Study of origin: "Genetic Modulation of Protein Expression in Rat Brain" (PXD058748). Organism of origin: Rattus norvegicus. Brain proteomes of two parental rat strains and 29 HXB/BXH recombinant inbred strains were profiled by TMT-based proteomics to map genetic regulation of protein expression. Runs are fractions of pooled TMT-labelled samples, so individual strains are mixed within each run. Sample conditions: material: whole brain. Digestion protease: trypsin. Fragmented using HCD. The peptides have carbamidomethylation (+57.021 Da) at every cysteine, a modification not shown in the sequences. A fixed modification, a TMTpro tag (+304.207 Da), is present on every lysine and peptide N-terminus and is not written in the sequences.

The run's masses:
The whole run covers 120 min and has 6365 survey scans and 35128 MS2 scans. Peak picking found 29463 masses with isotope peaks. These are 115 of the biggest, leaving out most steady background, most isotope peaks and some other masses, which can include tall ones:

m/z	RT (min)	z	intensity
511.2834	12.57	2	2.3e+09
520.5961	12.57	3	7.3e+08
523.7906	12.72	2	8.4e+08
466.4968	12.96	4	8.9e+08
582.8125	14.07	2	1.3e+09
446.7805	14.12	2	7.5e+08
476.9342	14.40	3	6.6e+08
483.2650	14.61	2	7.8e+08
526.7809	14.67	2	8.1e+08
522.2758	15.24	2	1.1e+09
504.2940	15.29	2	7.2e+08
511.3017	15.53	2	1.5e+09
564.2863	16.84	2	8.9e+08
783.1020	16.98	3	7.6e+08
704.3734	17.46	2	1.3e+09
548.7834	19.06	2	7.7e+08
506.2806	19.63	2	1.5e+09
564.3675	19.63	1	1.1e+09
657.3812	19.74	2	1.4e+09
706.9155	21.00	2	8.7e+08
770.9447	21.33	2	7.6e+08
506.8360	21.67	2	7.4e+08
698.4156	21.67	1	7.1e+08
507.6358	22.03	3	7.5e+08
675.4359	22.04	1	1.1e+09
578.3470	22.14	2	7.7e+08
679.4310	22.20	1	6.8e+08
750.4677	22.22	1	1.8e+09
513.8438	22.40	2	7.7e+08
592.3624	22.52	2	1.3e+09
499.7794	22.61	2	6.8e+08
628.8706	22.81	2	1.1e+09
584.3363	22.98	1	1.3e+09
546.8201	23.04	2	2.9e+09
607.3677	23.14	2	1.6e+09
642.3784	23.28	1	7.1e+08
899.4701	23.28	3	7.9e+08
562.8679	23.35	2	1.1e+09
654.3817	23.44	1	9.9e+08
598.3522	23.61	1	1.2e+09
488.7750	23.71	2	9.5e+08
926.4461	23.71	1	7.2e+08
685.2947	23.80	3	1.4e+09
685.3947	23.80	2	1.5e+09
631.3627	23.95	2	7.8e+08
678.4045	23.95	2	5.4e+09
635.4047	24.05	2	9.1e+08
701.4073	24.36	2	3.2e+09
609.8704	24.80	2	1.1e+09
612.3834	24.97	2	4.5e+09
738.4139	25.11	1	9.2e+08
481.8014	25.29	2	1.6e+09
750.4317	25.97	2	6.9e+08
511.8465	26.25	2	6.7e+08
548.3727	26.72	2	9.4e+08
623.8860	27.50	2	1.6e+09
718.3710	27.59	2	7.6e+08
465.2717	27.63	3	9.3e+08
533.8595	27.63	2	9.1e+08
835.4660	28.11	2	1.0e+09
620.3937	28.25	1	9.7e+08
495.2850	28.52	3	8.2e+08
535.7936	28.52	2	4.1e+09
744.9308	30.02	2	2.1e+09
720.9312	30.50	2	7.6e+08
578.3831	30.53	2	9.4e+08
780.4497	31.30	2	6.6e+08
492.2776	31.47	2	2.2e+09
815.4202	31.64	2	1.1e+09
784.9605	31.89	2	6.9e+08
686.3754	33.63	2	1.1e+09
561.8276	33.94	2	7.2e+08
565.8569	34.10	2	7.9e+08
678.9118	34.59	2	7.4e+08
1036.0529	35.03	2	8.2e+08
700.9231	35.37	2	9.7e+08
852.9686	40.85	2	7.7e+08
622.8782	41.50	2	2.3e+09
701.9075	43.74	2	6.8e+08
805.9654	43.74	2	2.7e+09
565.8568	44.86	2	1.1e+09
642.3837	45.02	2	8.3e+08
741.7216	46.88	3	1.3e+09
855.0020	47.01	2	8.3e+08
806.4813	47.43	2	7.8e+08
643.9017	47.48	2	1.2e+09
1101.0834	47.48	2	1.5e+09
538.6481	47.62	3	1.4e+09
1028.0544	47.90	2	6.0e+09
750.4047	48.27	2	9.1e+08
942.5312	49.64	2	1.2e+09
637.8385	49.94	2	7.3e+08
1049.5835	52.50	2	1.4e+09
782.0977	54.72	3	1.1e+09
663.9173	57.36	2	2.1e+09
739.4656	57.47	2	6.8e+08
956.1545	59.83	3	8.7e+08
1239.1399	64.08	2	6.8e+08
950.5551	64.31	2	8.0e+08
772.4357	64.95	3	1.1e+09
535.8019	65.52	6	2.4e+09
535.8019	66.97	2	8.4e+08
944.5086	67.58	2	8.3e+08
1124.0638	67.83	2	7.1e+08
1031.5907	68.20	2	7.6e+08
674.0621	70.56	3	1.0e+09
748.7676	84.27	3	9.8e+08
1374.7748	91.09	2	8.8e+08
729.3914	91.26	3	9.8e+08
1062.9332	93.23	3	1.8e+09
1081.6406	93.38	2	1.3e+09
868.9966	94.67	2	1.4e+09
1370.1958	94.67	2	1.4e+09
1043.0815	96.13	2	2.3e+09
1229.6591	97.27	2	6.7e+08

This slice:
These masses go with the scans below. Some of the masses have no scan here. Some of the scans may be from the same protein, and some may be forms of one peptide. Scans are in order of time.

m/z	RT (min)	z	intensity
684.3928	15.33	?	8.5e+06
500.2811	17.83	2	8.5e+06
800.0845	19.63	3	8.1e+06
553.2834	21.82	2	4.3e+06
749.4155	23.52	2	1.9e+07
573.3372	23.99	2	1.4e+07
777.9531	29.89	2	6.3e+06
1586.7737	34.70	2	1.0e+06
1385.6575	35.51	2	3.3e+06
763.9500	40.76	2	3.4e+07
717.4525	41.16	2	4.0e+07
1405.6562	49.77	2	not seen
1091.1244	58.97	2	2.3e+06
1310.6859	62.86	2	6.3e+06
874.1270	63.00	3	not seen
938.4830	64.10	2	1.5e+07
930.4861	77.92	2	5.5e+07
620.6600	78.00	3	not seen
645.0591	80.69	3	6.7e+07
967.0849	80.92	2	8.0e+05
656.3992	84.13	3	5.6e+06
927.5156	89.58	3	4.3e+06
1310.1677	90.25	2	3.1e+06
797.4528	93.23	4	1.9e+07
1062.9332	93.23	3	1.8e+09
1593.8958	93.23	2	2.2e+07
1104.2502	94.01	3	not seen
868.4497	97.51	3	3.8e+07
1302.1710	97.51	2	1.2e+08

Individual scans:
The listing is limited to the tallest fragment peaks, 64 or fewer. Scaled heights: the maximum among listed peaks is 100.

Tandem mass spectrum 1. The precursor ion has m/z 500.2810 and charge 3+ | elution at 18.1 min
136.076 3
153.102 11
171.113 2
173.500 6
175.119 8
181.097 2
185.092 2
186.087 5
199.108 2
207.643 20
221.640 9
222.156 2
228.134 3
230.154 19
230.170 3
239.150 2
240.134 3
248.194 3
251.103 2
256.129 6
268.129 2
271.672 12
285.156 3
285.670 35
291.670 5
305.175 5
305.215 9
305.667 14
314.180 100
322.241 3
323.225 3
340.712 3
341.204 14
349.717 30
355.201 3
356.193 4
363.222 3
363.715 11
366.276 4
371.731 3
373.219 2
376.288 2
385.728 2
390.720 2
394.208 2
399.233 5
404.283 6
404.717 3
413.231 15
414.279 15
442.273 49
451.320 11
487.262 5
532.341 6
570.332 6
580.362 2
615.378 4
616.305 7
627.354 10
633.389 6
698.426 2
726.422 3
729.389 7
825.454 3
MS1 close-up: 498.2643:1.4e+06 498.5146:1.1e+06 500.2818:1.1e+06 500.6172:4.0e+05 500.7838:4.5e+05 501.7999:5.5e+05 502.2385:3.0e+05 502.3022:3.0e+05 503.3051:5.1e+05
Explained peaks: 175.119 (y1 +R), 373.219 (y3 +PT), 487.262 (y4 +N), 616.305 (y5 +E), 729.389 (y6 +L), 404.283 (b1 +V), 532.341 (b2 +Q), 633.389 (b3 +T), 385.728 (b4 2+ +H), 442.273 (b5 2+ +L), 356.193 (y3-NH3), 615.378 (b3-H2O), 376.288 (a1), 305.215 (intact tag)
Peptide: VQTHLENPTR
Conf.: probable, 95%

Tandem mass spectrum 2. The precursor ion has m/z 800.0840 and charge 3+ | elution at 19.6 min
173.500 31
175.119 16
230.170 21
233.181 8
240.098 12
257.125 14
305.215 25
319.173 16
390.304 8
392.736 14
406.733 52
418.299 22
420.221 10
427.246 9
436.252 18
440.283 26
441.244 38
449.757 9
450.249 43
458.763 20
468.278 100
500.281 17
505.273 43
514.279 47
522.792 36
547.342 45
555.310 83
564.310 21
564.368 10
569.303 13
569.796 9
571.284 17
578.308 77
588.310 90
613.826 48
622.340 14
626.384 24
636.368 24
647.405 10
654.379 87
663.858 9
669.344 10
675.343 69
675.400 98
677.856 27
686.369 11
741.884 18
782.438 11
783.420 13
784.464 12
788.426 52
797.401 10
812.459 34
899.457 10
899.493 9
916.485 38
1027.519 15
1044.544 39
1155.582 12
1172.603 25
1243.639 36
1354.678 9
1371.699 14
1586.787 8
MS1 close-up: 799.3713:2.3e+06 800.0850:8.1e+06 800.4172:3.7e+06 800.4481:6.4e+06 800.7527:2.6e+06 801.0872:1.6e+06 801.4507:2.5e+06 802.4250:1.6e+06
Explained peaks: 175.119 (y1 +R), 319.173 (y3 +SG), 420.221 (y4 +T), 588.310 (y6 +PA), 675.343 (y7 +S), 788.426 (y8 +L), 916.485 (y9 +Q), 1044.544 (y10 +Q), 1172.603 (y11 +Q), 1243.639 (y12 +A), 1371.699 (y13 +Q), 1586.787 (y15 +SQ), 418.299 (b1 +L), 547.342 (b2 +E), 675.400 (b3 +Q), 812.459 (b4 +H), 406.733 (b4 2+), 899.493 (b5 +S), 450.249 (b5 2+), 514.279 (b6 2+ +Q), 578.308 (b7 2+ +Q), 613.826 (b8 2+ +A), 677.856 (b9 2+ +Q), 741.884 (b10 2+ +Q), 571.284 (y6-NH3), 899.457 (y9-NH3), 1027.519 (y10-NH3), 1155.582 (y11-NH3), 441.244 (b5-H2O 2+), 505.273 (b6-H2O 2+), 569.303 (b7-H2O 2+), 569.796 (b7-NH3 2+), 669.344 (b9-NH3 2+), 797.401 (b11-NH3 2+), 390.304 (a1), 647.405 (a3), 784.464 (a4), 257.125 (internal QQ), 305.215 (intact tag)
Peptide: LEQHSQQAQQQLSPATSGR
Conf.: confident, 99%

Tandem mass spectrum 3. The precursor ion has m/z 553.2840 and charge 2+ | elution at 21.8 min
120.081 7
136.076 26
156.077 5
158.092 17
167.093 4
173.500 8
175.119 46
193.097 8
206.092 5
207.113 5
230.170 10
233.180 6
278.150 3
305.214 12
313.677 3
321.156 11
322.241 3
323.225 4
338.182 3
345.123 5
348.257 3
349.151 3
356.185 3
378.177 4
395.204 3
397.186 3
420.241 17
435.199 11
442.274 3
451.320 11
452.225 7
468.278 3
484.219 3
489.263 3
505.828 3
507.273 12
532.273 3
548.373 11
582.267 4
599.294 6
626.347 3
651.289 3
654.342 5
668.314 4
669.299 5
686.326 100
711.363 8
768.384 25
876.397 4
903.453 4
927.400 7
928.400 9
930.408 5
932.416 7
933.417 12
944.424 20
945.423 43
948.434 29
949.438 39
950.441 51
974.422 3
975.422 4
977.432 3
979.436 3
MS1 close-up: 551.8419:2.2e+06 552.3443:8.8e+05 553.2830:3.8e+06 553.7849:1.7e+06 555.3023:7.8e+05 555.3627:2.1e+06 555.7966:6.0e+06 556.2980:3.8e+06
Explained peaks: 175.119 (y1 +R), 338.182 (y2 +Y), 395.204 (y3 +G), 452.225 (y4 +G), 599.294 (y5 +F), 686.326 (y6 +S), 420.241 (b1 +D), 507.273 (b2 +S), 654.342 (b3 +F), 711.363 (b4 +G), 768.384 (b5 +G), 158.092 (y1-NH3), 321.156 (y2-NH3), 378.177 (y3-NH3), 435.199 (y4-NH3), 582.267 (y5-NH3), 668.314 (y6-H2O), 669.299 (y6-NH3), 489.263 (b2-H2O), 626.347 (a3), 349.151 (internal SFGG), 120.081 (Imm-F), 136.076 (Imm-Y), 305.214 (intact tag)
Peptide: DSFGGYR
Conf.: confident, 99%

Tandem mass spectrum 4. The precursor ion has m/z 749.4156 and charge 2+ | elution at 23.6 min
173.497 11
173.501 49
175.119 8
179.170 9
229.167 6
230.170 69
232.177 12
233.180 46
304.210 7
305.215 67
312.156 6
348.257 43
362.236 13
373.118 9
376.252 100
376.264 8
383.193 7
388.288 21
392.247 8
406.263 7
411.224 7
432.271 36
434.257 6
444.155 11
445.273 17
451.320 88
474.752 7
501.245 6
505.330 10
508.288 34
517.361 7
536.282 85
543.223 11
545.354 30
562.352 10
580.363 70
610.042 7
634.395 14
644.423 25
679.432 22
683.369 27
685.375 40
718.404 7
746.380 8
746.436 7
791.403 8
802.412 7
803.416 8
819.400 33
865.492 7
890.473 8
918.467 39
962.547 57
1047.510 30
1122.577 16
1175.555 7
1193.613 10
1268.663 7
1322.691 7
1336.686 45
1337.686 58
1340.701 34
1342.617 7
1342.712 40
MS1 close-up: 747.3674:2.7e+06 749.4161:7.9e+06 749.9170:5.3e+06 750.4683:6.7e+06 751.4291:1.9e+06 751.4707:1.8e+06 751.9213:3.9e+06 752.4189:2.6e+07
Explained peaks: 451.320 (y1 +K), 580.363 (y2 +E), 679.432 (y3 +V), 865.492 (y5 +DA), 962.547 (y6 +P), 1122.577 (y7 +C), 376.252 (b1 +A), 536.282 (b2 +C), 819.400 (b5 +PDA), 918.467 (b6 +V), 1047.510 (b7 +E), 562.352 (y2-H2O), 348.257 (a1), 508.288 (a2), 791.403 (a5), 890.473 (a6), 373.118 (internal CPD), 383.193 (internal PDAV), 444.155 (internal CPDA), 305.215 (intact tag)
Peptide: ACPDAVEK
Conf.: confident, 99%

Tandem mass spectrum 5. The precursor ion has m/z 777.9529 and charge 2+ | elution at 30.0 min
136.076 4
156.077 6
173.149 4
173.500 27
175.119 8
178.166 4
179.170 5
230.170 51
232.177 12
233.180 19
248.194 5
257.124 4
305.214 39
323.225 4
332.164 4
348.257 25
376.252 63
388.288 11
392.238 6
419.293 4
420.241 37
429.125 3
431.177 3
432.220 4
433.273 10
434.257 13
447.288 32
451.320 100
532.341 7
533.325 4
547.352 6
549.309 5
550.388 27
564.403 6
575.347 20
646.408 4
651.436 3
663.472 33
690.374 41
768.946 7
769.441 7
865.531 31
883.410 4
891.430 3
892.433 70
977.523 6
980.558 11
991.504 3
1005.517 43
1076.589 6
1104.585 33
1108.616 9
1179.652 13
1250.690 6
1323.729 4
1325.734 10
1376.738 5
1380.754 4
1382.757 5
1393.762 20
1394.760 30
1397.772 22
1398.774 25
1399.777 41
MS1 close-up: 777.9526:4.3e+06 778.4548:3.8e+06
Explained peaks: 451.320 (y1 +K), 550.388 (y2 +V), 663.472 (y3 +L), 865.531 (y5 +SD), 433.273 (y5 2+), 980.558 (y6 +D), 1108.616 (y7 +Q), 1179.652 (y8 +A), 376.252 (b1 +A), 447.288 (b2 +A), 575.347 (b3 +Q), 690.374 (b4 +D), 892.433 (b6 +SD), 1005.517 (b7 +L), 1104.585 (b8 +V), 348.257 (a1), 419.293 (a2), 547.352 (a3), 977.523 (a7), 1076.589 (a8), 768.946 (parent-H2O 2+), 769.441 (parent-NH3 2+), 431.177 (internal DSDL), 305.214 (intact tag)
Peptide: AAQDSDLVK
Conf.: confident, 99%

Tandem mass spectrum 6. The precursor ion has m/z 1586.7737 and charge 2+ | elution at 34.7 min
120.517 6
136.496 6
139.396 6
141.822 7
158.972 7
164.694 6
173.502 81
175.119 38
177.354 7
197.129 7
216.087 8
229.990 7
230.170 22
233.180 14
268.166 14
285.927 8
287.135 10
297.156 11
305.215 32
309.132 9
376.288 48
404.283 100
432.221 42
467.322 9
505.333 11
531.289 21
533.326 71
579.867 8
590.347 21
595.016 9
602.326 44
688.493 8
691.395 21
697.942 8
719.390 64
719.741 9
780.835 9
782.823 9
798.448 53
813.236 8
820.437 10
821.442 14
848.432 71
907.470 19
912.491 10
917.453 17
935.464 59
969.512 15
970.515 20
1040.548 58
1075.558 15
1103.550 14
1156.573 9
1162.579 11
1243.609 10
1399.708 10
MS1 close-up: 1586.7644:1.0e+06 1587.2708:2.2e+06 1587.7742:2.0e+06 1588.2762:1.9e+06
Explained peaks: 175.119 (y1 +R), 432.221 (y3 +QE), 531.289 (y4 +V), 602.326 (y5 +A), 798.448 (y7 +PV), 912.491 (y8 +N), 969.512 (y9 +G), 1040.548 (y10 +A), 404.283 (b1 +V), 533.326 (b2 +E), 590.347 (b3 +G), 719.390 (b4 +E), 848.432 (b5 +E), 935.464 (b6 +S), 1103.550 (b8 +PA), 1399.708 (b12), 287.135 (y2-NH3), 917.453 (b6-H2O), 376.288 (a1), 505.333 (a2), 691.395 (a4), 820.437 (a5), 907.470 (a6), 1075.558 (a8), 197.129 (internal PV), 268.166 (internal PVA), 297.156 (internal AGPA), 305.215 (intact tag)
Peptide: VEGEESPAGPAAATASSNSDAGNPVAVQER
Conf.: confident, 99%

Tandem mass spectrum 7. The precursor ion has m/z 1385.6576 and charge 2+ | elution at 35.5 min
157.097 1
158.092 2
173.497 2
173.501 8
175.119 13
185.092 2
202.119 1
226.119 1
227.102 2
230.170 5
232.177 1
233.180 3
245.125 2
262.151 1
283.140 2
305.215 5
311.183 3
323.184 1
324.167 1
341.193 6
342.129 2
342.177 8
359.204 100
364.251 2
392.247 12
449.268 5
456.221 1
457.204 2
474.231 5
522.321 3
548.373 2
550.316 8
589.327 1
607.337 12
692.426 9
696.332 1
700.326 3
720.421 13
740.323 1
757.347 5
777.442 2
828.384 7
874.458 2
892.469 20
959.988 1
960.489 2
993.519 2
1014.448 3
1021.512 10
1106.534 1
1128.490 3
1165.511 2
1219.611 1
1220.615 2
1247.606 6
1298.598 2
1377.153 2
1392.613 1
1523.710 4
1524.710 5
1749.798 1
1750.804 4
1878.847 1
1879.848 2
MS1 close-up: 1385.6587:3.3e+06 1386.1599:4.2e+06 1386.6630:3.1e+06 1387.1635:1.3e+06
Explained peaks: 175.119 (y1 +R), 262.151 (y2 +S), 359.204 (y3 +P), 474.231 (y4 +D), 700.326 (y6 +PE), 757.347 (y7 +G), 828.384 (y8 +A), 1014.448 (y10 +GE), 1128.490 (y11 +N), 1298.598 (y13 +GL), 1523.710 (y15 +PQ), 1749.798 (y17 +PE), 1878.847 (y18 +E), 392.247 (b1 +S), 449.268 (b2 +G), 550.316 (b3 +T), 607.337 (b4 +G), 720.421 (b5 +I), 777.442 (b6 +G), 892.469 (b7 +D), 1021.512 (b8 +E), 1247.606 (b10 +PE), 158.092 (y1-NH3), 245.125 (y2-NH3), 341.193 (y3-H2O), 342.177 (y3-NH3), 456.221 (y4-H2O), 457.204 (y4-NH3), 740.323 (y7-NH3), 589.327 (b4-H2O), 874.458 (b7-H2O), 364.251 (a1), 522.321 (a3), 692.426 (a5), 993.519 (a8), 1219.611 (a10), 1377.153 (parent-NH3 2+), 157.097 (internal PS-CO), 185.092 (internal PS), 226.119 (internal PQ), 227.102 (internal EP), 283.140 (internal PQG), 342.129 (internal DEP), 305.215 (intact tag), 1220.615 (a10 isotope), 1524.710 (y15 isotope), 1879.848 (y18 isotope)
Peptide: SGTGIGDEPEPQGLNGEAGPEDPSR
Conf.: confident, 99%

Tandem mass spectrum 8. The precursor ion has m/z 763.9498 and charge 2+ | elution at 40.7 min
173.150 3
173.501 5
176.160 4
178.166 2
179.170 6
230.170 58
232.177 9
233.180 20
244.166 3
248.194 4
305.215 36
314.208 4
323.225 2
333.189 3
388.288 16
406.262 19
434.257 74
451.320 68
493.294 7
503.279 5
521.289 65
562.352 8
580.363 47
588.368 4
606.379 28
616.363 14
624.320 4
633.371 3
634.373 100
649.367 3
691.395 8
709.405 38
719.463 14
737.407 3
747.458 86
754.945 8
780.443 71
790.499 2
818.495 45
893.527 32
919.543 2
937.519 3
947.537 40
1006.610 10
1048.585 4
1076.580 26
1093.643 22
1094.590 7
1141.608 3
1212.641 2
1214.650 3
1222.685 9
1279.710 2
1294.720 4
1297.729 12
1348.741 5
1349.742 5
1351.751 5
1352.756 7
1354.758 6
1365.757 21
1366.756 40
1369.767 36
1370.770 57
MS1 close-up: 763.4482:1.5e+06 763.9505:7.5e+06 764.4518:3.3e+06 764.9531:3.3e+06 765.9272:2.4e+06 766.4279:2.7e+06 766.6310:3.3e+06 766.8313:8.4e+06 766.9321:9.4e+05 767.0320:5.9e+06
Explained peaks: 451.320 (y1 +K), 580.363 (y2 +E), 709.405 (y3 +E), 780.443 (y4 +A), 893.527 (y5 +I), 1006.610 (y6 +L), 1093.643 (y7 +S), 434.257 (b1 +E), 521.289 (b2 +S), 634.373 (b3 +L), 747.458 (b4 +I), 818.495 (b5 +A), 947.537 (b6 +E), 1076.580 (b7 +E), 562.352 (y2-H2O), 691.395 (y3-H2O), 503.279 (b2-H2O), 616.363 (b3-H2O), 406.262 (a1), 493.294 (a2), 606.379 (a3), 719.463 (a4), 790.499 (a5), 919.543 (a6), 1048.585 (a7), 754.945 (parent-H2O 2+), 314.208 (internal SLI), 305.215 (intact tag)
Peptide: ESLIAEEK
Conf.: confident, 99%

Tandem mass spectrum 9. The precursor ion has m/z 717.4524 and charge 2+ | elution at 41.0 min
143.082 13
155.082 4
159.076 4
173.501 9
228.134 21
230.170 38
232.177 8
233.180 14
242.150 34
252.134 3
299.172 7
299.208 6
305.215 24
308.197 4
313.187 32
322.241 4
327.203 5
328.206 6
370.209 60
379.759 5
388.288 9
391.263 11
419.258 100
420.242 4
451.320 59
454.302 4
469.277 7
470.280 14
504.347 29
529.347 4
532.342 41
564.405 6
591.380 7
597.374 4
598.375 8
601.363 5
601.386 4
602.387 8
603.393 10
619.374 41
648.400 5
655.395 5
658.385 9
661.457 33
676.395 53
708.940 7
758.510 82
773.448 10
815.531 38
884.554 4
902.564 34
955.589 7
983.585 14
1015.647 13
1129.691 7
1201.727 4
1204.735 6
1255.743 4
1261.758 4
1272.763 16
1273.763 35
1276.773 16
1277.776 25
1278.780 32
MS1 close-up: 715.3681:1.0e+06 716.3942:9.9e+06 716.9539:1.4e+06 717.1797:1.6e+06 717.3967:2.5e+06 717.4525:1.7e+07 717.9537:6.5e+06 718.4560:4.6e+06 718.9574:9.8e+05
Explained peaks: 451.320 (y1 +K), 564.405 (y2 +L), 661.457 (y3 +P), 758.510 (y4 +P), 379.759 (y4 2+), 815.531 (y5 +G), 619.374 (b3 +SLN), 676.395 (b4 +G), 773.448 (b5 +P), 983.585 (b7 +PL), 601.363 (b3-H2O), 658.385 (b4-H2O), 591.380 (a3), 648.400 (a4), 955.589 (a7), 708.940 (parent-NH3 2+), 252.134 (internal GPP), 308.197 (internal PPL), 305.215 (intact tag)
Peptide: SLNGPPLK
Conf.: probable, 95%

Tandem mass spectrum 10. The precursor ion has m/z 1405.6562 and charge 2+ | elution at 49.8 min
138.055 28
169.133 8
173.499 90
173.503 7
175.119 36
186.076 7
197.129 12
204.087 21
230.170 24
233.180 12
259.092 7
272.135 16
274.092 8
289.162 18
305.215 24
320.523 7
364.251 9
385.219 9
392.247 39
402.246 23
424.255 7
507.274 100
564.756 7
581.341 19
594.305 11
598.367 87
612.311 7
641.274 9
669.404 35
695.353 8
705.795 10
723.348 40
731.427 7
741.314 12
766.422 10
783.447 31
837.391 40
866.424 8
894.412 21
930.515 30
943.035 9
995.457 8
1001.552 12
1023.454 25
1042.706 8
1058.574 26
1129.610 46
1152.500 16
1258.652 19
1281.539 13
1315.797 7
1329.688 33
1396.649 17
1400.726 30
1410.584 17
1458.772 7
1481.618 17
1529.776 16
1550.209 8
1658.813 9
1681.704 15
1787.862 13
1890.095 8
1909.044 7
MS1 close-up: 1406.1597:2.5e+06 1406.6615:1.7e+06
Explained peaks: 175.119 (y1 +R), 289.162 (y2 +N), 402.246 (y3 +I), 598.367 (y5 +PV), 669.404 (y6 +A), 783.447 (y7 +N), 930.515 (y8 +F), 1001.552 (y9 +A), 1058.574 (y10 +G), 1129.610 (y11 +A), 1258.652 (y12 +E), 1329.688 (y13 +A), 1400.726 (y14 +A), 1529.776 (y15 +E), 1658.813 (y16 +E), 1787.862 (y17 +E), 392.247 (b1 +S), 507.274 (b2 +D), 594.305 (b3 +S), 723.348 (b4 +E), 837.391 (b5 +N), 894.412 (b6 +G), 1023.454 (b7 +E), 1152.500 (b8 +E), 1281.539 (b9 +E), 1410.584 (b10 +E), 1481.618 (b11 +A), 1681.704 (b13 +AE), 272.135 (y2-NH3), 385.219 (y3-NH3), 581.341 (y5-NH3), 766.422 (y7-NH3), 364.251 (a1), 695.353 (a4), 995.457 (a7), 1396.649 (parent-H2O 2+), 169.133 (internal PV-CO), 197.129 (internal PV), 259.092 (internal EE), 424.255 (internal PVIN), 305.215 (intact tag)
Peptide: SDSENGEEEEAAEAGAFNAPVINR
Conf.: confident, 99%

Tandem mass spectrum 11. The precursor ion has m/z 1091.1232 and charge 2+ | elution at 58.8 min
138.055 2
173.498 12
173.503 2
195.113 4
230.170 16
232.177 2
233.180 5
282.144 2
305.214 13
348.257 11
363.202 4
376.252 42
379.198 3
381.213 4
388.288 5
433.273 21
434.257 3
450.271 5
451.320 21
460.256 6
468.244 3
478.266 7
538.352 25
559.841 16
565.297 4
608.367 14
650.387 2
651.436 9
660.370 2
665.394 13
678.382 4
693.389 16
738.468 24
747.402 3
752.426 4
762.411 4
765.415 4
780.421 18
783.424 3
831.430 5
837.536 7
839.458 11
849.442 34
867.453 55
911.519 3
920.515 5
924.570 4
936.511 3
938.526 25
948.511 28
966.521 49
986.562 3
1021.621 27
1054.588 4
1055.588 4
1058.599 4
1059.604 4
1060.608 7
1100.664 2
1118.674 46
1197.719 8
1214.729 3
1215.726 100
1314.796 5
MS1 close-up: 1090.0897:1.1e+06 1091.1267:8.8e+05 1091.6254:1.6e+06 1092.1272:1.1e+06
Explained peaks: 451.320 (y1 +K), 538.352 (y2 +S), 651.436 (y3 +L), 738.468 (y4 +S), 837.536 (y5 +V), 924.570 (y6 +S), 1021.621 (y7 +P), 1118.674 (y8 +P), 559.841 (y8 2+), 1215.726 (y9 +P), 608.367 (y9 2+), 1314.796 (y10 +V), 376.252 (b1 +A), 433.273 (b2 +G), 693.389 (b4 +PY), 780.421 (b5 +S), 867.453 (b6 +S), 966.521 (b7 +V), 1100.664 (y8-H2O), 1197.719 (y9-H2O), 762.411 (b5-H2O), 849.442 (b6-H2O), 948.511 (b7-H2O), 348.257 (a1), 665.394 (a4), 752.426 (a5), 839.458 (a6), 938.526 (a7), 195.113 (internal PP), 282.144 (internal PPS), 379.198 (internal PPPS), 381.213 (internal SVPP), 468.244 (internal PPSVS), 478.266 (internal PPPSV), 565.297 (internal PPPSVS), 305.214 (intact tag)
Peptide: AGPYSSVPPPSVSLSK
Conf.: confident, 99%

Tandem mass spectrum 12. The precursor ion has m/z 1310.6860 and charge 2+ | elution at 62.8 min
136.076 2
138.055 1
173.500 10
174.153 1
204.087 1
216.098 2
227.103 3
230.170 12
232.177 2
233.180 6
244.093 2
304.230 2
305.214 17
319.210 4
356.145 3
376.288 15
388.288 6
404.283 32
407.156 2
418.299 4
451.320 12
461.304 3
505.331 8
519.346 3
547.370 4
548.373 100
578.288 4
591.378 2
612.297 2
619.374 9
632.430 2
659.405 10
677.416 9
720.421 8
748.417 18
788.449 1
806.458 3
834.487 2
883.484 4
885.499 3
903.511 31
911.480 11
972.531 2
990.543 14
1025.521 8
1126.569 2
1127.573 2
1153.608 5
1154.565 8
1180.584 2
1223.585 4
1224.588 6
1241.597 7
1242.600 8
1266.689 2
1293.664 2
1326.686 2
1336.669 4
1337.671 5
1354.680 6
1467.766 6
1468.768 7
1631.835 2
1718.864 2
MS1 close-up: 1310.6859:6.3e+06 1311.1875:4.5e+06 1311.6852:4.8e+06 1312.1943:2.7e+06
Explained peaks: 451.320 (y1 +K), 548.373 (y2 +P), 677.416 (y3 +E), 806.458 (y4 +E), 903.511 (y5 +P), 990.543 (y6 +S), 1153.608 (y7 +Y), 1266.689 (y8 +L), 404.283 (b1 +V), 505.331 (b2 +T), 619.374 (b3 +N), 748.417 (b4 +E), 911.480 (b5 +Y), 1025.521 (b6 +N), 1154.565 (b7 +E), 1241.597 (b8 +S), 1354.680 (b9 +L), 1467.766 (b10 +L), 659.405 (y3-H2O), 788.449 (y4-H2O), 885.499 (y5-H2O), 972.531 (y6-H2O), 1223.585 (b8-H2O), 1336.669 (b9-H2O), 376.288 (a1), 591.378 (a3), 720.421 (a4), 883.484 (a5), 1126.569 (a7), 1326.686 (a9), 216.098 (internal TN), 227.103 (internal PE), 244.093 (internal NE), 356.145 (internal PEE), 407.156 (internal NEY), 136.076 (Imm-Y), 305.214 (intact tag), 1127.573 (a7 isotope), 1224.588 (b8-H2O isotope), 1242.600 (b8 isotope), 1337.671 (b9-H2O isotope), 1468.768 (b10 isotope)
Peptide: VTNEYNESLLYSPEEPK
Conf.: confident, 99%

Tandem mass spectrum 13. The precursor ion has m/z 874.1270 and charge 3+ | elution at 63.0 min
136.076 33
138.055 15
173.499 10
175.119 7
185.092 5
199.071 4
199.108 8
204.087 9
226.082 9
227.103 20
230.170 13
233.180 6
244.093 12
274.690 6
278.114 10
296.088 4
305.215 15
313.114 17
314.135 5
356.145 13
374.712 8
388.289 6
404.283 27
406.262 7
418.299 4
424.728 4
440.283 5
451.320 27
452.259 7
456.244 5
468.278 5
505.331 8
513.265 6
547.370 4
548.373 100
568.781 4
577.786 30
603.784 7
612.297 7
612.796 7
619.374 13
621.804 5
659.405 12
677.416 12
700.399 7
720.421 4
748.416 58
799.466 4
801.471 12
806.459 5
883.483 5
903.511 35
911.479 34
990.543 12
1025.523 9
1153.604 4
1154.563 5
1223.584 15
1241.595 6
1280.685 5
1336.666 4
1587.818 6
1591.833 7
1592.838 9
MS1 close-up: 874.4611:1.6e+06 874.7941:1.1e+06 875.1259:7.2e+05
The same neutral mass as scan 12, at another charge and at about the same time. Recurring here: that scan's b8, y1, y2, y3, y4, y5, y6 and y7.
Explained peaks: 451.320 (y1 +K), 548.373 (y2 +P), 274.690 (y2 2+), 677.416 (y3 +E), 806.459 (y4 +E), 903.511 (y5 +P), 452.259 (y5 2+), 990.543 (y6 +S), 1153.604 (y7 +Y), 404.283 (b1 +V), 505.331 (b2 +T), 619.374 (b3 +N), 748.416 (b4 +E), 911.479 (b5 +Y), 1025.523 (b6 +N), 1154.563 (b7 +E), 1241.595 (b8 +S), 659.405 (y3-H2O), 1223.584 (b8-H2O), 1336.666 (b9-H2O), 720.421 (a4), 883.483 (a5), 185.092 (internal SP), 199.108 (internal PE-CO), 226.082 (internal NE-H2O), 227.103 (internal PE), 244.093 (internal NE), 278.114 (internal YN), 314.135 (internal SPE), 356.145 (internal PEE), 136.076 (Imm-Y), 305.215 (intact tag)
Peptide: VTNEYNESLLYSPEEPK
Conf.: confident, 99%

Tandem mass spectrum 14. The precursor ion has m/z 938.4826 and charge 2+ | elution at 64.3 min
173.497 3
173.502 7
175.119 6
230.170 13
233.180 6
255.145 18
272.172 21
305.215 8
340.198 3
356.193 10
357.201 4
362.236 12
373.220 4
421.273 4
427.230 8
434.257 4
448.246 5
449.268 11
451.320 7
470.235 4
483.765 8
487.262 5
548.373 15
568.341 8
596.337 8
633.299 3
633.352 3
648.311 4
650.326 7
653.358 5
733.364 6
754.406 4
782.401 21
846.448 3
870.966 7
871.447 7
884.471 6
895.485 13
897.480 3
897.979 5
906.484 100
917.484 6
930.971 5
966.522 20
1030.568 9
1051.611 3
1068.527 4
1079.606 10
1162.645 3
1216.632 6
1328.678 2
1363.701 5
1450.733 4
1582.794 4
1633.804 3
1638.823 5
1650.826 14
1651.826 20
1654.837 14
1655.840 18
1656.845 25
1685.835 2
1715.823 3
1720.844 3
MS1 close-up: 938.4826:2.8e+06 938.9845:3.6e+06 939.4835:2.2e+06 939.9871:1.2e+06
Explained peaks: 175.119 (y1 +R), 272.172 (y2 +P), 373.220 (y3 +T), 487.262 (y4 +N), 650.326 (y5 +Y), 362.236 (b1 +G), 449.268 (b2 +S), 596.337 (b3 +F), 653.358 (b4 +G), 782.401 (b5 +E), 895.485 (b6 +L), 966.522 (b7 +A), 1079.606 (b8 +L), 255.145 (y2-NH3), 356.193 (y3-NH3), 470.235 (y4-NH3), 633.299 (y5-NH3), 733.364 (y6-CH4SO), 846.448 (y7-CH4SO), 917.484 (y8-CH4SO), 1030.568 (y9-CH4SO), 1216.632 (y11-CH4SO), 1363.701 (y12-CH4SO), 1450.733 (y13-CH4SO), 1162.645 (b9-CH4SO), 421.273 (a2), 568.341 (a3), 754.406 (a5), 1051.611 (a8), 906.484 (parent-CH4SO 2+), 305.215 (intact tag)
Peptide: GSFGELALM(ox)YNTPR
Conf.: confident, 99%

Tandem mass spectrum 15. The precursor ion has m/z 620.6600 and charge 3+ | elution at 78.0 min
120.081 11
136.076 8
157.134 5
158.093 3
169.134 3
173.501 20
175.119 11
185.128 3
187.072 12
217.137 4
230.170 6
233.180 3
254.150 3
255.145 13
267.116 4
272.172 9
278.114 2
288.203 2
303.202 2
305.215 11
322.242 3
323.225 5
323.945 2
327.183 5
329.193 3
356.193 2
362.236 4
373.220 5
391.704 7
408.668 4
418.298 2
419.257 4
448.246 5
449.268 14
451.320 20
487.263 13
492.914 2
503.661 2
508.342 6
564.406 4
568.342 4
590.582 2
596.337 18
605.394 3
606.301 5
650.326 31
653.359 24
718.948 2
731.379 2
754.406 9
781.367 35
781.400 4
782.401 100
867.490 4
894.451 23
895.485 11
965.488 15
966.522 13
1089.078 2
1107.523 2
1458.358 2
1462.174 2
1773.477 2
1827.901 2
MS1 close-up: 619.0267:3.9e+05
Against scan 14, the neutral mass is about 15.99 Da lighter. Shared peaks include that scan's b5, b6, b7, y1, y2, y3, y4 and y5.
Explained peaks: 175.119 (y1 +R), 272.172 (y2 +P), 373.220 (y3 +T), 487.263 (y4 +N), 650.326 (y5 +Y), 781.367 (y6 +M), 894.451 (y7 +L), 965.488 (y8 +A), 362.236 (b1 +G), 449.268 (b2 +S), 596.337 (b3 +F), 653.359 (b4 +G), 782.401 (b5 +E), 895.485 (b6 +L), 966.522 (b7 +A), 158.093 (y1-NH3), 255.145 (y2-NH3), 356.193 (y3-NH3), 568.342 (a3), 754.406 (a5), 867.490 (a6), 157.134 (internal LA-CO), 185.128 (internal LA), 187.072 (internal GE), 278.114 (internal YN), 120.081 (Imm-F), 136.076 (Imm-Y), 305.215 (intact tag)
Peptide: GSFGELALMYNTPR
Conf.: confident, 99%

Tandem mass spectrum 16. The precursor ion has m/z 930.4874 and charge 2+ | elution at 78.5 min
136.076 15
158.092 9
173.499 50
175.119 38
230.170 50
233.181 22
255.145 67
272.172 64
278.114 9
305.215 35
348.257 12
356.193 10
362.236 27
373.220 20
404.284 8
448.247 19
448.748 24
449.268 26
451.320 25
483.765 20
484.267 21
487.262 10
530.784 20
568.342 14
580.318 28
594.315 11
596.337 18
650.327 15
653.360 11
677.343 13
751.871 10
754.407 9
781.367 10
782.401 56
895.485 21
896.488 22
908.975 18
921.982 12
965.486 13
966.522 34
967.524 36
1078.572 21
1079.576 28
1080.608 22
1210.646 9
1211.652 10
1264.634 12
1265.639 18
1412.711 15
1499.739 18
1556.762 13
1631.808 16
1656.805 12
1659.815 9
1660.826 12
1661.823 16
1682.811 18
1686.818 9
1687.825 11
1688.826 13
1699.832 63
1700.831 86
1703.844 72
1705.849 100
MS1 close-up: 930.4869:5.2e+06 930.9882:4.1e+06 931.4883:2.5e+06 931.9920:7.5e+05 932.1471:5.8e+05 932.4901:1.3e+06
Same neutral mass as scan 15, at another charge. Recurring here: that scan's b7, y1, y2, y3, y4, y5, y6 and y8.
Explained peaks: 175.119 (y1 +R), 272.172 (y2 +P), 373.220 (y3 +T), 487.262 (y4 +N), 650.327 (y5 +Y), 781.367 (y6 +M), 965.486 (y8 +AL), 1078.572 (y9 +L), 1264.634 (y11 +GE), 362.236 (b1 +G), 449.268 (b2 +S), 596.337 (b3 +F), 653.360 (b4 +G), 782.401 (b5 +E), 895.485 (b6 +L), 966.522 (b7 +A), 1210.646 (b9 +LM), 158.092 (y1-NH3), 255.145 (y2-NH3), 356.193 (y3-NH3), 530.784 (y9-H2O 2+), 568.342 (a3), 754.407 (a5), 921.982 (parent-NH3 2+), 136.076 (Imm-Y), 305.215 (intact tag), 896.488 (b6 isotope), 967.524 (b7 isotope), 1211.652 (b9 isotope), 1265.639 (y11 isotope)
Peptide: GSFGELALMYNTPR
Conf.: confident, 99%

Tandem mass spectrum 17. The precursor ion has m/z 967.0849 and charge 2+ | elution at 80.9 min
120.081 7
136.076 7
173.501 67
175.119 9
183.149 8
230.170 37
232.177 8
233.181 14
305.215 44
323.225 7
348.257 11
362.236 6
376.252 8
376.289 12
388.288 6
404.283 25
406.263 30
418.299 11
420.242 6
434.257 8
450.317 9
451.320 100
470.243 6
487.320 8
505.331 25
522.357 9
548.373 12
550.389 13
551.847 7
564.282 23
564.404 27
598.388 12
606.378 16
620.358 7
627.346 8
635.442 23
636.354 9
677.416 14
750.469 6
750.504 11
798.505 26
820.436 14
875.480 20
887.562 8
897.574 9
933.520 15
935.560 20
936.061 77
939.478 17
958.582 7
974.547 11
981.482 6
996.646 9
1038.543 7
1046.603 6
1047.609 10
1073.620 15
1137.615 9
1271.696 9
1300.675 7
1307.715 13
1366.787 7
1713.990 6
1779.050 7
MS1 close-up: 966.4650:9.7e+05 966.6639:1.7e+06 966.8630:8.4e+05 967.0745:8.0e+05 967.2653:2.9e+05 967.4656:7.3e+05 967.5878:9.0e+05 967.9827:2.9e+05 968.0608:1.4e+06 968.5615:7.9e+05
Explained peaks: 451.320 (y1 +K), 550.389 (y2 +V), 750.504 (y4 +SI), 887.562 (y5 +H), 434.257 (b1 +E), 820.436 (b5), 933.520 (b6 +I), 1046.603 (b7 +L), 406.263 (a1), 305.215 (intact tag)
Peptide: EASIDILHSIVK
Conf.: confident, 99%
Probable second peptide in the scan: TVTAM(ox)DVVYALK (2+), giving 505.331 (b2), 564.404 (y2), 606.378 (b3), 635.442 (y3), 677.416 (b4), 798.505 (y4), 897.574 (y5), 939.478 (b6), 996.646 (y6), 1038.543 (b7), 1137.615 (b8), 1300.675 (b9)

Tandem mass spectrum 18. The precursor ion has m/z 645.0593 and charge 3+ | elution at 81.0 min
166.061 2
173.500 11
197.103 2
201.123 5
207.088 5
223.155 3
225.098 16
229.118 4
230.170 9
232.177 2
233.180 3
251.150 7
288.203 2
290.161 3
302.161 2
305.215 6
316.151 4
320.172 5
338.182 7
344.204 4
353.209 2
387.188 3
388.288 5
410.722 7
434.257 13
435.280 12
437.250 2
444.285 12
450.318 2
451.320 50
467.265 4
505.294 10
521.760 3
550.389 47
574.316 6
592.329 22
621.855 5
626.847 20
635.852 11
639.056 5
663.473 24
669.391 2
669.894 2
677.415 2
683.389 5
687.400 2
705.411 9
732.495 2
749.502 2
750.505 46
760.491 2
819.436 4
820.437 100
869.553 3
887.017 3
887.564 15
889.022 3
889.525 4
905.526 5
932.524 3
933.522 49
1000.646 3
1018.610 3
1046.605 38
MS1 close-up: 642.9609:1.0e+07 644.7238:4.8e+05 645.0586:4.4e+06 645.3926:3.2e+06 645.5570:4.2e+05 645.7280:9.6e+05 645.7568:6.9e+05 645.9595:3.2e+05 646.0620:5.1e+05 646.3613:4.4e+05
Same neutral mass as scan 17, in a different charge state and at about the same time. Recurring here: scan 17's b1, b5, b6, b7, y1, y2, y4 and y5.
Explained peaks: 451.320 (y1 +K), 550.389 (y2 +V), 663.473 (y3 +I), 750.505 (y4 +S), 887.564 (y5 +H), 444.285 (y5 2+), 1000.646 (y6 +L), 434.257 (b1 +E), 505.294 (b2 +A), 592.329 (b3 +S), 705.411 (b4 +I), 820.437 (b5 +D), 933.522 (b6 +I), 1046.605 (b7 +L), 635.852 (b9 2+ +HS), 732.495 (y4-H2O), 869.553 (y5-H2O), 435.280 (y5-H2O 2+), 574.316 (b3-H2O), 687.400 (b4-H2O), 626.847 (b9-H2O 2+), 683.389 (b10-H2O 2+), 677.415 (a4), 905.526 (a6), 1018.610 (a7), 639.056 (parent-H2O 3+), 197.103 (internal HS-CO), 201.123 (internal SI), 207.088 (internal HS-H2O), 223.155 (internal LH-CO), 225.098 (internal HS), 229.118 (internal ID), 251.150 (internal LH), 316.151 (internal SID), 320.172 (internal LHS-H2O), 338.182 (internal LHS), 387.188 (internal ASID), 437.250 (internal HSIV), 305.215 (intact tag)
Peptide: EASIDILHSIVK
Conf.: confident, 99%

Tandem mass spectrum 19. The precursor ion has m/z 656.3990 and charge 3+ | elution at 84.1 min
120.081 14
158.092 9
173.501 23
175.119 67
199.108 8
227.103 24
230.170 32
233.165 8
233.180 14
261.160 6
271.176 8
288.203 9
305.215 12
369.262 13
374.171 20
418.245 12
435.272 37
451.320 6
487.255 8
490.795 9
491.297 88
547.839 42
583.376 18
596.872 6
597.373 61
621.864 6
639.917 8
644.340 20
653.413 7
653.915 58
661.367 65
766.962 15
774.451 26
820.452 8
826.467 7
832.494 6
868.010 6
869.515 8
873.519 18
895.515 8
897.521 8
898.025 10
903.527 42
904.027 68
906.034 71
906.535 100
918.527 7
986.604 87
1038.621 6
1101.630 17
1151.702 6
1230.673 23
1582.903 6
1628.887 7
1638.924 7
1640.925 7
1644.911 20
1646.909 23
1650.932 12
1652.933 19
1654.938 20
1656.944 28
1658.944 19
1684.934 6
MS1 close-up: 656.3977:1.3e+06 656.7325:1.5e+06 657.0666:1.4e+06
Explained peaks: 175.119 (y1 +R), 288.203 (y2 +L), 435.272 (y3 +F), 661.367 (y5 +PE), 774.451 (y6 +L), 873.519 (y7 +V), 986.604 (y8 +L), 1101.630 (y9 +D), 1230.673 (y10 +E), 369.262 (b1 2+ +K), 491.297 (b3 2+ +ED), 547.839 (b4 2+ +L), 597.373 (b5 2+ +V), 653.915 (b6 2+ +L), 766.962 (b8 2+ +PE), 158.092 (y1-NH3), 271.176 (y2-NH3), 418.245 (y3-NH3), 644.340 (y5-NH3), 199.108 (internal PE-CO), 227.103 (internal PE), 233.165 (internal FL-CO), 261.160 (internal FL), 374.171 (internal PEF), 487.255 (internal LPEF), 120.081 (Imm-F), 305.215 (intact tag)
Peptide: KEDLVLPEFLR
Conf.: confident, 99%

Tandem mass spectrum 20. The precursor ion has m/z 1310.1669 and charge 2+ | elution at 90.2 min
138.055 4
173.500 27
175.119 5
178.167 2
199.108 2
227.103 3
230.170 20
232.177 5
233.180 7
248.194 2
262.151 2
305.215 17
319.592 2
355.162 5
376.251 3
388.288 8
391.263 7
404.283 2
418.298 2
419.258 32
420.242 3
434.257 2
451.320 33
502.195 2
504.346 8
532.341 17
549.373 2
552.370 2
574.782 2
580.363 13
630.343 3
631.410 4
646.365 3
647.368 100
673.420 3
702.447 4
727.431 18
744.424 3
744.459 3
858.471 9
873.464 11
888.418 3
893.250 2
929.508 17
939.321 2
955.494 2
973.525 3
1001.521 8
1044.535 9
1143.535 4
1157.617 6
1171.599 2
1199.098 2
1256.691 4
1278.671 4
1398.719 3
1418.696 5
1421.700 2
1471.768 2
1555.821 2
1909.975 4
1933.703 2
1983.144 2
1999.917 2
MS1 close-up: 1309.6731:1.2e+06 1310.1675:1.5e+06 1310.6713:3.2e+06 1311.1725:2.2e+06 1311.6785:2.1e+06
Explained peaks: 451.320 (y1 +K), 580.363 (y2 +E), 727.431 (y3 +F), 858.471 (y4 +M), 929.508 (y5 +A), 1044.535 (y6 +D), 1157.617 (y7 +L), 1256.691 (y8 +V), 1471.768 (y10 +SQ), 419.258 (b1 +N), 532.341 (b2 +L), 647.368 (b3 +D), 744.424 (b4 +P), 873.464 (b5 +E), 1001.521 (b6 +Q), 630.343 (b3-NH3), 1171.599 (b8-CH4SO), 1398.719 (b10-CH4SO), 391.263 (a1), 504.346 (a2), 973.525 (a6), 199.108 (internal PE-CO), 227.103 (internal PE), 355.162 (internal PEQ), 502.195 (internal PEQM(ox)), 305.215 (intact tag)
Peptide: NLDPEQM(ox)SQVLDAMFEK
Conf.: confident, 99%

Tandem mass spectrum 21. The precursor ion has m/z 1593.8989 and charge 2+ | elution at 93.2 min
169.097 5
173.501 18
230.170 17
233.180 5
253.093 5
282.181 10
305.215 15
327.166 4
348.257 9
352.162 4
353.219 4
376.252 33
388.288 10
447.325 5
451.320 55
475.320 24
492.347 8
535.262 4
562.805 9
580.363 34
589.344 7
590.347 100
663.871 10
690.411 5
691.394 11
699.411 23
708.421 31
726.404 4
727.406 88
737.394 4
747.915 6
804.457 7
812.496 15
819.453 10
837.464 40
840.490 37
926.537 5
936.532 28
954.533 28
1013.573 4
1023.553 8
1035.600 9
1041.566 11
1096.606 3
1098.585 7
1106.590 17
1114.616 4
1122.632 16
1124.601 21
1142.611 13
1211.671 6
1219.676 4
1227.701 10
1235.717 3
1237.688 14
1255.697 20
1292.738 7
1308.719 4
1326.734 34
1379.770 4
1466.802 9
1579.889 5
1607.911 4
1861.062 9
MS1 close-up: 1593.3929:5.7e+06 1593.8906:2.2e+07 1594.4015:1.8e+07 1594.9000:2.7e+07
Explained peaks: 451.320 (y1 +K), 580.363 (y2 +E), 708.421 (y3 +Q), 837.464 (y4 +E), 936.532 (y5 +V), 1035.600 (y6 +V), 1122.632 (y7 +S), 1235.717 (y8 +L), 1292.738 (y9 +G), 1379.770 (y10 +S), 1466.802 (y11 +S), 1579.889 (y12 +I), 1861.062 (y15 +PAL), 376.252 (b1 +A), 475.320 (b2 +V), 590.347 (b3 +D), 727.406 (b4 +H), 840.490 (b5 +I), 954.533 (b6 +N), 1041.566 (b7 +S), 1142.611 (b8 +T), 1255.697 (b9 +I), 1326.734 (b10 +A), 747.915 (b12 2+ +PA), 1607.911 (b13 +L), 804.457 (b13 2+), 690.411 (y3-H2O), 691.394 (y3-NH3), 819.453 (y4-H2O), 1023.553 (b7-H2O), 1124.601 (b8-H2O), 1237.688 (b9-H2O), 1308.719 (b10-H2O), 348.257 (a1), 447.325 (a2), 699.411 (a4), 812.496 (a5), 926.537 (a6), 1013.573 (a7), 1114.616 (a8), 1227.701 (a9), 169.097 (internal AP), 253.093 (internal DH), 282.181 (internal IAP), 352.162 (internal VDH), 353.219 (internal IAPA), 305.215 (intact tag)
Peptide: AVDHINSTIAPALISSGLSVVEQEK
Conf.: confident, 99%

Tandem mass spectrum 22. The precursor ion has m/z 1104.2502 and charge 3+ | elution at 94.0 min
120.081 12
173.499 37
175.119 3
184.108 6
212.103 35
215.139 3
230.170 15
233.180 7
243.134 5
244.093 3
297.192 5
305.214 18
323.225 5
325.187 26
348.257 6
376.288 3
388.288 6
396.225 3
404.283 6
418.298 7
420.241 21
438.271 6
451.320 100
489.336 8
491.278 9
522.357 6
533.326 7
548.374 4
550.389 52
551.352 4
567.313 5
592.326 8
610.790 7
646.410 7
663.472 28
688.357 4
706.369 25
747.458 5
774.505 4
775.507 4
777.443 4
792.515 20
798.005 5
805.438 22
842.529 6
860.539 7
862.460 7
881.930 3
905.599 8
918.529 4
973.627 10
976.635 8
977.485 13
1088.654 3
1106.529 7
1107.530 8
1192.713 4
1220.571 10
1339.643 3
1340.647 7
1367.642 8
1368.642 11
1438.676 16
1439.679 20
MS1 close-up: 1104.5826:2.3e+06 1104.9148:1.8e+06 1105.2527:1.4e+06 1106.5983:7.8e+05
Explained peaks: 451.320 (y1 +K), 550.389 (y2 +V), 663.472 (y3 +L), 792.515 (y4 +E), 905.599 (y5 +L), 976.635 (y6 +A), 1192.713 (y8 +SE), 420.241 (b1 +D), 491.278 (b2 +A), 592.326 (b3 +T), 706.369 (b4 +N), 805.438 (b5 +V), 862.460 (b6 +G), 977.485 (b7 +D), 1106.529 (b8 +E), 1220.571 (b10 +GG), 1367.642 (b11 +F), 1438.676 (b12 +A), 774.505 (y4-H2O), 1088.654 (y7-NH3), 688.357 (b4-H2O), 777.443 (a5), 1339.643 (a11), 184.108 (internal PN-CO), 212.103 (internal PN), 215.139 (internal LE-CO), 243.134 (internal LE), 244.093 (internal EN), 325.187 (internal PNI), 396.225 (internal APNI), 438.271 (internal PNIL), 567.313 (internal PNILE), 120.081 (Imm-F), 305.214 (intact tag), 1107.530 (b8 isotope), 1368.642 (b11 isotope), 1439.679 (b12 isotope)
Peptide: DATNVGDEGGFAPNILENSEALELVK
Conf.: confident, 99%

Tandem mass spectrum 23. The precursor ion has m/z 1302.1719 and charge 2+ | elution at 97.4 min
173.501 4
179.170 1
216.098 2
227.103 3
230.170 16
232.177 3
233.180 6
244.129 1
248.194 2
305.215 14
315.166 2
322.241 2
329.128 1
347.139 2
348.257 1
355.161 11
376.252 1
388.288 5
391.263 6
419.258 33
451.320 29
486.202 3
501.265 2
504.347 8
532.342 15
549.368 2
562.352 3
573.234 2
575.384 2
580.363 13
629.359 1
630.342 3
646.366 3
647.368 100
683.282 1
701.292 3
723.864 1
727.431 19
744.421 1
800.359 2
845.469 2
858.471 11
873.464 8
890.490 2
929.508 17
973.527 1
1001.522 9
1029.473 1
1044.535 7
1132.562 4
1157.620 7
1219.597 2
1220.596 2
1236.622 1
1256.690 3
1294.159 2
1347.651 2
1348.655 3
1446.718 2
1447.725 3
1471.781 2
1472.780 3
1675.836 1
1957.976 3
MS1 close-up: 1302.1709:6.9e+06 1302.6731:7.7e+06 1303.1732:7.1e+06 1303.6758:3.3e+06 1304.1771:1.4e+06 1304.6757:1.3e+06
Compared with scan 20, this peptide measures about 15.99 Da lighter. Shared peaks include that scan's y2, y3, y4, y5, y6, y7, y8 and y10.
Explained peaks: 451.320 (y1 +K), 580.363 (y2 +E), 727.431 (y3 +F), 858.471 (y4 +M), 929.508 (y5 +A), 1044.535 (y6 +D), 1157.620 (y7 +L), 1256.690 (y8 +V), 1471.781 (y10 +SQ), 419.258 (b1 +N), 532.342 (b2 +L), 647.368 (b3 +D), 744.421 (b4 +P), 873.464 (b5 +E), 1001.522 (b6 +Q), 1132.562 (b7 +M), 1219.597 (b8 +S), 1347.651 (b9 +Q), 1446.718 (b10 +V), 562.352 (y2-H2O), 629.359 (b3-H2O), 630.342 (b3-NH3), 391.263 (a1), 504.347 (a2), 845.469 (a5), 973.527 (a6), 216.098 (internal SQ), 227.103 (internal PE), 315.166 (internal SQV), 329.128 (internal QMS-H2O), 347.139 (internal QMS), 355.161 (internal PEQ), 486.202 (internal PEQM), 573.234 (internal PEQMS), 701.292 (internal PEQMSQ), 305.215 (intact tag), 1220.596 (b8 isotope), 1348.655 (b9 isotope), 1447.725 (b10 isotope), 1472.780 (y10 isotope)
Peptide: NLDPEQMSQVLDAMFEK
Conf.: confident, 99%

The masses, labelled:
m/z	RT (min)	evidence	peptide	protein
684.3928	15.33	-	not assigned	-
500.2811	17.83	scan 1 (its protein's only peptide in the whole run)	VQTHLENPTR	Tfe3 (rests on one peptide)
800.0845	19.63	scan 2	LEQHSQQAQQQLSPATSGR	Tor1aip1
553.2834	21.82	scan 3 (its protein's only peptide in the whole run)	DSFGGYR	Usp25 (rests on one peptide)
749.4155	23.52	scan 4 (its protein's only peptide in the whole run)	ACPDAVEK	Thsd7a (rests on one peptide)
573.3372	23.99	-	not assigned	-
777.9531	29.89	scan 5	AAQDSDLVK	Tor1aip1
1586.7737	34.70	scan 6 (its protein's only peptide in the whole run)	VEGEESPAGPAAATASSNSDAGNPVAVQER	Ppm1b (rests on one peptide)
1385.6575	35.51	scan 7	SGTGIGDEPEPQGLNGEAGPEDPSR	Ppm1g
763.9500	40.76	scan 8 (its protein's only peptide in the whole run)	ESLIAEEK	Plppr1 (rests on one peptide)
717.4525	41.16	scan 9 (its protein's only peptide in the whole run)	SLNGPPLK	Baz1b (rests on one peptide)
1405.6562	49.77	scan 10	SDSENGEEEEAAEAGAFNAPVINR	Prkar2b
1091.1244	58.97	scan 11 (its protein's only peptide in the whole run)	AGPYSSVPPPSVSLSK	Nolc1 (rests on one peptide)
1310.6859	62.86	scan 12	VTNEYNESLLYSPEEPK	Nadk2
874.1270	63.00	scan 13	VTNEYNESLLYSPEEPK	Nadk2
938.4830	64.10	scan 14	GSFGELALM(ox)YNTPR	Prkar2b (or a close relative)
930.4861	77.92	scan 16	GSFGELALMYNTPR	Prkar2b (or a close relative)
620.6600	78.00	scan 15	GSFGELALMYNTPR	Prkar2b (or a close relative)
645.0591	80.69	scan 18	EASIDILHSIVK	Psmd11
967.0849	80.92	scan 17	EASIDILHSIVK	Psmd11
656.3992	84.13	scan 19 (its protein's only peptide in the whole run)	KEDLVLPEFLR	Rgs12 (rests on one peptide)
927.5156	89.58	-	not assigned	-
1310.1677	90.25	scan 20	NLDPEQM(ox)SQVLDAMFEK	Prkar2b
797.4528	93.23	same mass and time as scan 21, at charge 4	AVDHINSTIAPALISSGLSVVEQEK	Eno2
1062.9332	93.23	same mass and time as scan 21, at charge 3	AVDHINSTIAPALISSGLSVVEQEK	Eno2
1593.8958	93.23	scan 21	AVDHINSTIAPALISSGLSVVEQEK	Eno2
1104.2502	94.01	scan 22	DATNVGDEGGFAPNILENSEALELVK	Eno2
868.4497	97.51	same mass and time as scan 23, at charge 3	NLDPEQMSQVLDAMFEK	Prkar2b
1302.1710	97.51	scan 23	NLDPEQMSQVLDAMFEK	Prkar2b

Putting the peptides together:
- Scans 2 and 5: 2 peptides of Torsin-1A-interacting protein 1 (Tor1aip1, Q5PQX1). These scans cover residues 130-148 and 450-458 of its 583 residues.
- Scans 10, 14, 15, 16, 20 and 23: 3 peptides of cAMP-dependent protein kinase type II-beta regulatory subunit (Prkar2b, P12369). These scans cover residues 83-106, 155-171 and 217-230 of its 416 residues. 1 of the peptides could also come from a close relative.
- Scans 21 and 22: 2 peptides of Gamma-enolase (Eno2, P07323). These scans cover residues 65-89 and 203-228 of its 434 residues.